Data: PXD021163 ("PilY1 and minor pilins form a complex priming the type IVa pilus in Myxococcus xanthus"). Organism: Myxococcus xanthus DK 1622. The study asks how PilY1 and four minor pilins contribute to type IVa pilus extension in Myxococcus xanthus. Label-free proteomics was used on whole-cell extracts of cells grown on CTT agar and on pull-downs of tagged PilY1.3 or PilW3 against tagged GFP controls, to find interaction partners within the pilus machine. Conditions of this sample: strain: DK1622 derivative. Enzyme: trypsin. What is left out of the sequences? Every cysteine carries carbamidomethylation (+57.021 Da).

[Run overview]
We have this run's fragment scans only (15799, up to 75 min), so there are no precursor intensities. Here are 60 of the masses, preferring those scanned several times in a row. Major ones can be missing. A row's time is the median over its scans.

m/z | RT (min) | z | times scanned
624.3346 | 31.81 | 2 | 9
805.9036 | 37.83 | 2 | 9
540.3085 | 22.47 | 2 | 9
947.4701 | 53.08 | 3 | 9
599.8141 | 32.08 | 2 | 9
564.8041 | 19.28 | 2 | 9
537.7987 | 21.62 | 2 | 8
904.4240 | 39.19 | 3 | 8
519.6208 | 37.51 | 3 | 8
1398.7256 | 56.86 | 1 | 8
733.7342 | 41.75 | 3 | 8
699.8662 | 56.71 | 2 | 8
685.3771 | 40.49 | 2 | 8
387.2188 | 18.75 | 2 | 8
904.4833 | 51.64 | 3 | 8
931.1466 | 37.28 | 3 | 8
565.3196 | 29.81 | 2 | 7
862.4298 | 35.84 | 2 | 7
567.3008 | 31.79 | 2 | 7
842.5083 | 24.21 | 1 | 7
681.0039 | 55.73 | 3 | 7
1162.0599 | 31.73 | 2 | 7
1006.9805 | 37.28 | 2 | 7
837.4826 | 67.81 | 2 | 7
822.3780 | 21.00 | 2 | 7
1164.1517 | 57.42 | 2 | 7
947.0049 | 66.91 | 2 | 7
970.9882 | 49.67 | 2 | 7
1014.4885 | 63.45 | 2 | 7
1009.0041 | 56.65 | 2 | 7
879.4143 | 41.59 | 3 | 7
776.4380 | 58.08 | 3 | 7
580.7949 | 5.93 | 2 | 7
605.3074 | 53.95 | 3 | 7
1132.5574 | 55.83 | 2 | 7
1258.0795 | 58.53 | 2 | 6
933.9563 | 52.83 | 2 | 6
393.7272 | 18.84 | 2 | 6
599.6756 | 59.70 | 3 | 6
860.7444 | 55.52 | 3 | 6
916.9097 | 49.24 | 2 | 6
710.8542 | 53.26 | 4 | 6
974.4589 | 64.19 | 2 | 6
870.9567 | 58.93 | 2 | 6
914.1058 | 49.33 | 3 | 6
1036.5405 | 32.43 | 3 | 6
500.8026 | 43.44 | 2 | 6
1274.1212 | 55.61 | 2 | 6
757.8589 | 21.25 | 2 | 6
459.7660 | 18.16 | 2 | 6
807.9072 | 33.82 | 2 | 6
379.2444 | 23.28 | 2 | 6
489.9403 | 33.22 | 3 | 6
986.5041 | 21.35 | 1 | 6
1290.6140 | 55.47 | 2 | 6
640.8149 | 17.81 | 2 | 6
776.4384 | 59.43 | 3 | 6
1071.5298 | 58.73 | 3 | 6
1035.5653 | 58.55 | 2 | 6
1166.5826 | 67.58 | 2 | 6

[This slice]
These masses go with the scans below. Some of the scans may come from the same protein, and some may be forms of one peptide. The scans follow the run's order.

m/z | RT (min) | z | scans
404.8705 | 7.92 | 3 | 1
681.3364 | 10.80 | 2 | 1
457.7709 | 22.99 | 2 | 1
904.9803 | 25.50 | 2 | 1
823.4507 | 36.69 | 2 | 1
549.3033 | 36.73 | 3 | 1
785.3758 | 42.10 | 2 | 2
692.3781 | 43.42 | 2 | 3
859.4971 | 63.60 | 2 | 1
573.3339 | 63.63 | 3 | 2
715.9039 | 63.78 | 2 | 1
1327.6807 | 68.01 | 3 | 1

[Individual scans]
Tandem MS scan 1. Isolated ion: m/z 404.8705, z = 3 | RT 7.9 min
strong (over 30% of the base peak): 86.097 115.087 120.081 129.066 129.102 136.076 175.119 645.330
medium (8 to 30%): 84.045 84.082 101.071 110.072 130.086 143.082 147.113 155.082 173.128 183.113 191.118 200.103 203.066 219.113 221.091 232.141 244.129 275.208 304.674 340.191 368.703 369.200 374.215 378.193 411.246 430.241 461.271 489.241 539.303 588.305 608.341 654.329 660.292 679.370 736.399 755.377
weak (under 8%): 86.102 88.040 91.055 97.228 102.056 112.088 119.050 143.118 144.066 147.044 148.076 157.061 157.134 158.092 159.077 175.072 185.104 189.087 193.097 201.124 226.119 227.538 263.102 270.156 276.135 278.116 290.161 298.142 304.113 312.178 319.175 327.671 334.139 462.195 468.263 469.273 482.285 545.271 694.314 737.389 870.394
Peak labels:
- Imm-L/I, 86.097
- a2, 115.087
- y1, 175.119
- b2, 143.082
- y6, 654.329
- Imm-H, 110.072
- y5, 539.303
- y7, 755.377
- y3, 411.246
- y7²⁺, 378.193
- y2, 312.178
- Imm-R-NH3, 112.088
- y6²⁺, 327.671
- y1-NH3, 158.092
- y4, 482.285
- y8, 870.394
- Imm-D, 88.040
- y5²⁺, 270.156
- SDT internal, 304.113
Likeliest peptide: AALSDTDGAVHR (99%)
Source protein: Lipoprotein (MXAN_1672, Q1DBP9)
Apparently also in the isolation window: YGVDQAR [z=2] - b2 221.091, y3 374.215, y4 489.241, y5 588.305, y6 645.330

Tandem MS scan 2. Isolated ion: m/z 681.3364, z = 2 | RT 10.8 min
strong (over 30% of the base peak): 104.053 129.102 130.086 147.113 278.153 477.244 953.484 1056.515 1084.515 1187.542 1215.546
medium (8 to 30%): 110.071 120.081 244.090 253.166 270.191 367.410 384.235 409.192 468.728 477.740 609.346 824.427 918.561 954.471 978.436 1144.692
Peak labels:
- b8, 953.484
- Imm-M, 104.053
- y1, 147.113
- y1-H2O, 129.102
- b9, 1084.515
- y2, 278.153
- y1-NH3, 130.086
- b8²⁺, 477.244
- b10, 1215.546
- b5, 609.346
- b2-NH3, 253.166
- y3, 409.192
- b3, 384.235
- b7, 824.427
- y8, 978.436
- b2, 270.191
- b8-NH3²⁺, 468.728
- NE internal, 244.090
Likeliest peptide: IRNPQTNEMMK (99%)
Source protein: DNA-binding protein HU (hup, Q1DCD2)

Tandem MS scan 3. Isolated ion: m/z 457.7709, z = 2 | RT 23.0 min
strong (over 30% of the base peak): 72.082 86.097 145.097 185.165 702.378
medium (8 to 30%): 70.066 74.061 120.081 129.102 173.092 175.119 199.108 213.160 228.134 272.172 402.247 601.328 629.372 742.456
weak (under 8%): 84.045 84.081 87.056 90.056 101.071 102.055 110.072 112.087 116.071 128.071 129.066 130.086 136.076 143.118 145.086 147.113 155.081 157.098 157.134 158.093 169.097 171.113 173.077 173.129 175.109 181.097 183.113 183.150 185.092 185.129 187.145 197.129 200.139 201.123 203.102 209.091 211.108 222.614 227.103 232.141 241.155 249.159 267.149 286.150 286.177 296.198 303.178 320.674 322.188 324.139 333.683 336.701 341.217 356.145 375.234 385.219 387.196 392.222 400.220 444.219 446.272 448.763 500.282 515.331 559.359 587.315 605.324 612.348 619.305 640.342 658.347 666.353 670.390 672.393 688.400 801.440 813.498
Peak labels:
- Imm-L/I, 86.097
- IV-CO internal, 185.165
- Imm-V, 72.082
- a2, 145.097
- b2, 173.092
- y5, 629.372
- y6, 742.456
- y1, 175.119
- IV internal, 213.160
- y3, 402.247
- a1, 74.061
- LN internal, 228.134
- y4, 515.331
- Imm-Q, 101.071
- Imm-Q-NH3, 84.045
- y2, 303.178
- AL-CO internal, 157.134
- LN-CO internal, 200.139
- y2-NH3, 286.150
- AL internal, 185.129
- Imm-R-NH3, 112.087
- y3-NH3, 385.219
- y1-NH3, 158.093
- y5-NH3, 612.348
- b2-H2O, 155.081
- b3, 286.177
- Imm-N, 87.056
- LNI internal, 341.217
- b4, 400.220
- y7, 813.498
Likeliest peptide: TALNIVQR (90%)
Source protein: Probable nicotinate-nucleotide pyrophosphorylase [carboxylating] (nadC, Q1D3Z3)

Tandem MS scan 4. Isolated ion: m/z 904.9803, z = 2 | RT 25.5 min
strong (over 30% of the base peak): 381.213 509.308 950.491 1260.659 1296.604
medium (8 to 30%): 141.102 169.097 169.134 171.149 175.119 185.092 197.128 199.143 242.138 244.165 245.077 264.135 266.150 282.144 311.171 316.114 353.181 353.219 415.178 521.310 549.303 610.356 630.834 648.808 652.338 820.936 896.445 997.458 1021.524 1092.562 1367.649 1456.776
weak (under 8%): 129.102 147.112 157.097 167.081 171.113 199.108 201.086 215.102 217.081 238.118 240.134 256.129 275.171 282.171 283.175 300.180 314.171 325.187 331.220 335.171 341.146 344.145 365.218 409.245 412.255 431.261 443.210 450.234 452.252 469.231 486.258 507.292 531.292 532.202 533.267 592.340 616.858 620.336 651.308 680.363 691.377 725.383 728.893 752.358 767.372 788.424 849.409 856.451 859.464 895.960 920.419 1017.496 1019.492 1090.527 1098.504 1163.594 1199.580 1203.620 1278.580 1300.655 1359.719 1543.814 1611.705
Peak labels:
- y13, 1260.659
- PSPV internal, 381.213
- y5, 509.308
- y9, 950.491
- b2, 169.097
- y13²⁺, 630.834
- PS internal, 185.092
- b6, 549.303
- y6, 610.356
- b4, 353.181
- y15, 1456.776
- PSP-H2O internal, 264.135
- y17²⁺, 820.936
- y2, 244.165
- PV-CO internal, 169.134
- PSP internal, 282.144
- y10, 1021.524
- PV internal, 197.128
- a2, 141.102
- b3, 266.150
- PAAA internal, 311.171
- y11, 1092.562
- a6, 521.310
- PAA internal, 240.134
- PS-CO internal, 157.097
- PVPA internal, 365.218
- PS-H2O internal, 167.081
- b10, 859.464
- b4-H2O, 335.171
- b5, 450.234
- y1-H2O, 129.102
- y16, 1543.814
- b6-H2O, 531.292
- APS internal, 256.129
- y15²⁺, 728.893
- y12, 1163.594
- y4, 412.255
- y18²⁺, 856.451
- TP-CO internal, 171.113
- y14, 1359.719
- a4, 325.187
- TP internal, 199.108
- DT internal, 217.081
- PQD internal, 341.146
- PVPAAA internal, 507.292
- b9, 788.424
- y14²⁺, 680.363
- y6-H2O, 592.340
- y1, 147.112
- APS-H2O internal, 238.118
- y7, 725.383
- b14, 1300.655
Likeliest peptide: PAPSPVPAAAPQDTPPAPK (90%)
Apparently also in the isolation window: VVDEAPTTTEDYSGGLR [z=2] - y1 175.119, b2 199.143, b3 314.171, b4 443.210, y6 652.338, y7 767.372, y9 997.458, y10 1098.504, y12 1296.604, y13 1367.649, y15 1611.705

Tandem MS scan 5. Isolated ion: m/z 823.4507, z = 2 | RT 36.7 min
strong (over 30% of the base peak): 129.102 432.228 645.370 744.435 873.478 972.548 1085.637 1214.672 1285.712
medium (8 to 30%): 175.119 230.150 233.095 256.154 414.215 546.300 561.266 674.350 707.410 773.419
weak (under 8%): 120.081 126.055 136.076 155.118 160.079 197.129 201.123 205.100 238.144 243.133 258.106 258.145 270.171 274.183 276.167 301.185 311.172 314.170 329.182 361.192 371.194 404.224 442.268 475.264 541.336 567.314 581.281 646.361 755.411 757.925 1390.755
Peak labels:
- y8, 873.478
- y9, 972.548
- y12, 1285.712
- y10, 1085.637
- y11, 1214.672
- y6, 645.370
- y7, 744.435
- b4, 432.228
- y5, 546.300
- b5, 561.266
- y13²⁺, 707.410
- TK internal, 230.150
- y1, 175.119
- b4-H2O, 414.215
- b7, 773.419
- b6, 674.350
- b2, 233.095
- y3, 404.224
- y4, 475.264
- a6, 646.361
- KAEL internal, 442.268
- KAE internal, 329.182
- y2, 276.167
- KAE-H2O internal, 311.172
- AEL internal, 314.170
- y14²⁺, 757.925
- b3, 361.192
- b7-H2O, 755.411
- a2, 205.100
- EL internal, 243.133
- TKA internal, 301.185
Likeliest peptide: MTKAELVEVVAAQTR (99%)
Source protein: DNA-binding protein HU (hup, Q1DCD2)

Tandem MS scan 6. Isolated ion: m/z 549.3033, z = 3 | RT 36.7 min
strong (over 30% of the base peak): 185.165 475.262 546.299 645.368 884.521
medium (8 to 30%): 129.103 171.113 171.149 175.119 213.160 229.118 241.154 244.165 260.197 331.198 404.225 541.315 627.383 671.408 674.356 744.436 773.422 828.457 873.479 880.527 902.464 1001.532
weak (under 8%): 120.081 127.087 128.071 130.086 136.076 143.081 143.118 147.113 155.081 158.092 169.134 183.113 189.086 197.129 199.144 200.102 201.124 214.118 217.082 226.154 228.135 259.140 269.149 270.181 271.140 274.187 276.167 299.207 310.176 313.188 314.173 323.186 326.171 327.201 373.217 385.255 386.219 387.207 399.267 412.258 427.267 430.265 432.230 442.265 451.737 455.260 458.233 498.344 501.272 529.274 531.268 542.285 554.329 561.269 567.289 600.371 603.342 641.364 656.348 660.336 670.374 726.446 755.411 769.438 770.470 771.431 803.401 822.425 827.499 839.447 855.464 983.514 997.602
The same neutral mass as scan 5, in a different charge state and at about the same time. Shared peaks include scan 5's y1, y2, y3, y4, y5, y6, y7 and y8.
Peak labels:
- y5, 546.299
- y6, 645.368
- y4, 475.262
- b8, 902.464
- y7, 744.436
- b6, 674.356
- y1, 175.119
- y3, 404.225
- y8, 873.479
- b9, 1001.532
- b7, 773.422
- VE internal, 229.118
- VV-CO internal, 171.149
- VA internal, 171.113
- VE-CO internal, 201.124
- y2, 276.167
- VA-CO internal, 143.118
- b8²⁺, 451.737
- b5, 561.269
- y2-NH3, 259.140
- KAEL internal, 442.265
- y5-NH3, 529.274
- VV internal, 199.144
- AAQ internal, 271.140
- AEL internal, 314.173
- b9-H2O, 983.514
- b6-H2O, 656.348
- y8-H2O, 855.464
- y1-NH3, 158.092
- y6²⁺, 323.186
- AA internal, 143.081
- b9²⁺, 501.272
- b4, 432.230
- AQ internal, 200.102
- y4-NH3, 458.233
- b7-H2O, 755.411
Likeliest peptide: MTKAELVEVVAAQTR (99%)
Source protein: DNA-binding protein HU (hup, Q1DCD2)
Apparently also in the isolation window: VIGGVAGLVSPK [z=2] - y1 147.113, b2 213.160, y2 244.165, b3 270.181, b4 327.201, y3 331.198, y4 430.265, b7 554.329, y6 600.371, y7 671.408, y9 827.499, y10 884.521, y11 997.602

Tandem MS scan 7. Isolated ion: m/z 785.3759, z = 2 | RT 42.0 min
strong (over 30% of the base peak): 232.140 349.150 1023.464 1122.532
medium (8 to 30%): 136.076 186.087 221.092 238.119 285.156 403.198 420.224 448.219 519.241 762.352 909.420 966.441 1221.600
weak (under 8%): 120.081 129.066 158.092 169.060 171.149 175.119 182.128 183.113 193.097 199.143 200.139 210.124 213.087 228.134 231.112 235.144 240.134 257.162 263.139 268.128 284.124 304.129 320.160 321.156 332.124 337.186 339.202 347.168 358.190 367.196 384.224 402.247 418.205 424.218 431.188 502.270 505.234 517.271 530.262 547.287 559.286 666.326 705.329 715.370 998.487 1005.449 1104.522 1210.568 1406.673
Peak labels:
- y10, 1023.464
- b3, 349.150
- y11, 1122.532
- y2, 232.140
- Imm-Y, 136.076
- b4, 448.219
- y12, 1221.600
- y7, 762.352
- y9, 966.441
- a4, 420.224
- GQV internal, 285.156
- GQ internal, 186.087
- b2, 221.092
- y8, 909.420
- QV-CO internal, 200.139
- a3, 321.156
- y6, 705.329
- QV internal, 228.134
- y4, 418.205
- y1, 175.119
- y3, 347.168
- y13-H2O²⁺, 666.326
- GQVV internal, 384.224
- y10-H2O, 1005.449
- VV internal, 199.143
- b4-NH3, 431.188
- y1-NH3, 158.092
- b5, 547.287
- Imm-F, 120.081
- a2, 193.097
- VV-CO internal, 171.149
- b5-NH3, 530.262
- y11-H2O, 1104.522
- b3-NH3, 332.124
- y14, 1406.673
Likeliest peptide: YGQVVGGFGWTADGR (99%)
Source protein: Conserved domain protein (MXAN_6548, Q1CY53)

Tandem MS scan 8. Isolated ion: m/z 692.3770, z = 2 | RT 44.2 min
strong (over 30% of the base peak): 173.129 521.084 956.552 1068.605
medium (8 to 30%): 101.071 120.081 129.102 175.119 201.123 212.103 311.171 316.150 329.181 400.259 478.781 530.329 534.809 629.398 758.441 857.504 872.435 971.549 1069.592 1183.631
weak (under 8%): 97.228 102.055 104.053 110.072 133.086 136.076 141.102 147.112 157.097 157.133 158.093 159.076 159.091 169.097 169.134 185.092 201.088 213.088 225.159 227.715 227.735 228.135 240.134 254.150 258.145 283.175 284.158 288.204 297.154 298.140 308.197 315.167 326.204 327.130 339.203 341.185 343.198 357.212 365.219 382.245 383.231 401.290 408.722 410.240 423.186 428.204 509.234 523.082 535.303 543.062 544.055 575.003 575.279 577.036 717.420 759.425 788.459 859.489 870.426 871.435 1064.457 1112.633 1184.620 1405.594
Peak labels:
- a2, 173.129
- y9, 1068.605
- y6, 758.441
- y10, 1183.631
- b2, 201.123
- y7, 857.504
- y1, 175.119
- PNV internal, 311.171
- y9²⁺, 534.809
- y5, 629.398
- b3, 316.150
- y8, 971.549
- y4, 530.329
- DPN internal, 327.130
- Imm-E, 102.055
- y3, 401.290
- y1-NH3, 158.093
- b5-H2O, 509.234
- y2, 288.204
- b3-H2O, 298.140
Likeliest peptide: TVDPNVEVELLR (99%)
Source protein: Probable nicotinate-nucleotide pyrophosphorylase [carboxylating] (nadC, Q1D3Z3)

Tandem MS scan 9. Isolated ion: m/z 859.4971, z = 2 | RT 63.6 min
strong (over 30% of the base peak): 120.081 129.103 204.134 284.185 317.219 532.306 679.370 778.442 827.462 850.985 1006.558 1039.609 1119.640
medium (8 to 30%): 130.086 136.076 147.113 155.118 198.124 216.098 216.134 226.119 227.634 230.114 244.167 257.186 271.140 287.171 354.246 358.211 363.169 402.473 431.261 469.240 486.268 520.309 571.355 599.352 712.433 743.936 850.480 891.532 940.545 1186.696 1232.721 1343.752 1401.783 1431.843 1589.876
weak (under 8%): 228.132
Peak labels:
- y1-H2O, 129.103
- y2, 204.134
- y10, 1119.640
- Imm-F, 120.081
- b10, 1039.609
- y6, 679.370
- y5, 532.306
- precursor-NH3²⁺, 850.985
- y3, 317.219
- y7, 778.442
- y9, 1006.558
- b8, 827.462
- b9, 940.545
- y4, 431.261
- b6, 599.352
- y11, 1232.721
- y8, 891.532
- b5-NH3, 469.240
- b5, 486.268
- y1, 147.113
- b11, 1186.696
- b2, 216.134
- b7, 712.433
- b10²⁺, 520.309
- TN internal, 216.098
- b13, 1401.783
- y1-NH3, 130.086
- b4, 358.211
- y12-NH3, 1343.752
- y15, 1589.876
- b3, 287.171
- AAQ internal, 271.140
- b2-H2O, 198.124
- precursor-H2O²⁺, 850.480
- a6, 571.355
- FTN internal, 363.169
- SAA internal, 230.114
- NI internal, 228.132
Likeliest peptide: KSAAQILDIVFTNIGK (99%)
Source protein: DNA-binding protein HU (hup, Q1DCD2)

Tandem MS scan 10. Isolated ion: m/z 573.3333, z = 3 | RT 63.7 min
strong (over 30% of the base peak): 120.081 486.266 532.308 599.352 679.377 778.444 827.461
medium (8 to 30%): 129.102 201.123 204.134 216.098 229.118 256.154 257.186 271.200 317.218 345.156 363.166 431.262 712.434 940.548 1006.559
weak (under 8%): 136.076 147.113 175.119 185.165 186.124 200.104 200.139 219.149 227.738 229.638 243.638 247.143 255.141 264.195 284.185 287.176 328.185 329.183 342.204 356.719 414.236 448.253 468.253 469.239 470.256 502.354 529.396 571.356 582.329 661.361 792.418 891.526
Same neutral mass as scan 9, in a different charge state and at about the same time. The peaks in common include that scan's y2, y3, y4, y5, y6, y7, y8 and y9.
Peak labels:
- y6, 679.377
- b8, 827.461
- b6, 599.352
- y5, 532.308
- Imm-F, 120.081
- y7, 778.444
- b5, 486.266
- b9, 940.548
- y2, 204.134
- LD internal, 229.118
- y3, 317.218
- LD-CO internal, 201.123
- FTN internal, 363.166
- y4, 431.262
- y1-H2O, 129.102
- TN internal, 216.098
- y9, 1006.559
- b7, 712.434
- FTN-H2O internal, 345.156
- b8²⁺, 414.236
- VF-CO internal, 219.149
- VF internal, 247.143
- b5-NH3, 469.239
- DIV internal, 328.185
- b5-H2O, 468.253
- a6, 571.356
- y1, 147.113
- ILD internal, 342.204
- b5²⁺, 243.638
- TNI internal, 329.183
- y6-H2O, 661.361
- AQ internal, 200.104
- y8, 891.526
- b6-NH3, 582.329
- b7²⁺, 356.719
- y2-H2O, 186.124
Likeliest peptide: KSAAQILDIVFTNIGK (99%)
Source protein: DNA-binding protein HU (hup, Q1DCD2)

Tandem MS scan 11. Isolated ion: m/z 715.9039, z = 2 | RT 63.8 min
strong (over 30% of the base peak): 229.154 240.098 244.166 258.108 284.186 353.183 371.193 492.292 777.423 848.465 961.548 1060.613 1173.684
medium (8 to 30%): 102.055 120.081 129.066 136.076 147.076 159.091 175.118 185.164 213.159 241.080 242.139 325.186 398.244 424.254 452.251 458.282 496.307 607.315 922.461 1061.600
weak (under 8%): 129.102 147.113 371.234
Peak labels:
- y9, 961.548
- y8, 848.465
- y7, 777.423
- b3-H2O, 353.183
- b2, 258.108
- b2-H2O, 240.098
- b3, 371.193
- y4, 492.292
- y10, 1060.613
- y11, 1173.684
- y1, 175.118
- b4-H2O, 452.251
- AG internal, 129.066
- Imm-F, 120.081
- a1, 102.055
- LV-CO internal, 185.164
- LV internal, 213.159
- b2-NH3, 241.080
- y5, 607.315
Likeliest peptide: EQLVLAGLDAFVR (99%)
Source protein: Probable nicotinate-nucleotide pyrophosphorylase [carboxylating] (nadC, Q1D3Z3)

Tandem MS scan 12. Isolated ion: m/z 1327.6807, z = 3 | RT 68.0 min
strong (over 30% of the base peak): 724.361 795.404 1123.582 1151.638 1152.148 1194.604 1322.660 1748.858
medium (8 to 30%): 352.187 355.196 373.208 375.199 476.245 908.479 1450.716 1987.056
Peak labels:
- y10, 1123.582
- y6, 724.361
- y11, 1194.604
- y12, 1322.660
- y7, 795.404
- y16-H2O, 1748.858
- y8, 908.479
- b4-H2O, 355.196
- y3, 375.199
- y13, 1450.716
- y4, 476.245
- b4, 373.208
Likeliest peptide: LTGTLTSEATTLAHLQSFLTQTNTQQASQLATFTAER (90%)
Source protein: Lipoprotein (MXAN_1672, Q1DBP9)

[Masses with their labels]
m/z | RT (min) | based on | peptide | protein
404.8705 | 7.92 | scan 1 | AALSDTDGAVHR | Lipoprotein (Q1DBP9)
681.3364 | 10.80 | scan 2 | IRNPQTNEMMK | hup
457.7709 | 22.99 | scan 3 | TALNIVQR | nadC
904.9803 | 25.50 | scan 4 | PAPSPVPAAAPQDTPPAPK | -
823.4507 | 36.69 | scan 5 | MTKAELVEVVAAQTR | hup
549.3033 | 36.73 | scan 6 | MTKAELVEVVAAQTR | hup
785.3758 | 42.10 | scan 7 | YGQVVGGFGWTADGR | Conserved domain protein (Q1CY53)
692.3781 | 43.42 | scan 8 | TVDPNVEVELLR | nadC
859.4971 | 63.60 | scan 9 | KSAAQILDIVFTNIGK | hup
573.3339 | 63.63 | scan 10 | KSAAQILDIVFTNIGK | hup
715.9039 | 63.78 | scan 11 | EQLVLAGLDAFVR | nadC
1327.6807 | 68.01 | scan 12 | LTGTLTSEATTLAHLQSFLTQTNTQQASQLATFTAER | Lipoprotein (Q1DBP9)

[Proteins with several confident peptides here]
- Scans 1 and 12: 2 peptides of Lipoprotein (MXAN_1672, Q1DBP9). These scans cover residues 130-178 of its 259 residues.
- Scans 2, 5, 6, 9 and 10: 3 peptides of DNA-binding protein HU (hup, Q1DCD2). These scans cover residues 1-15, 19-34 and 60-70 of its 89 residues.
- Scans 3, 8 and 11: 3 peptides of Probable nicotinate-nucleotide pyrophosphorylase [carboxylating] (nadC, Q1D3Z3). These scans cover residues 45-57, 61-72 and 100-107 of its 294 residues.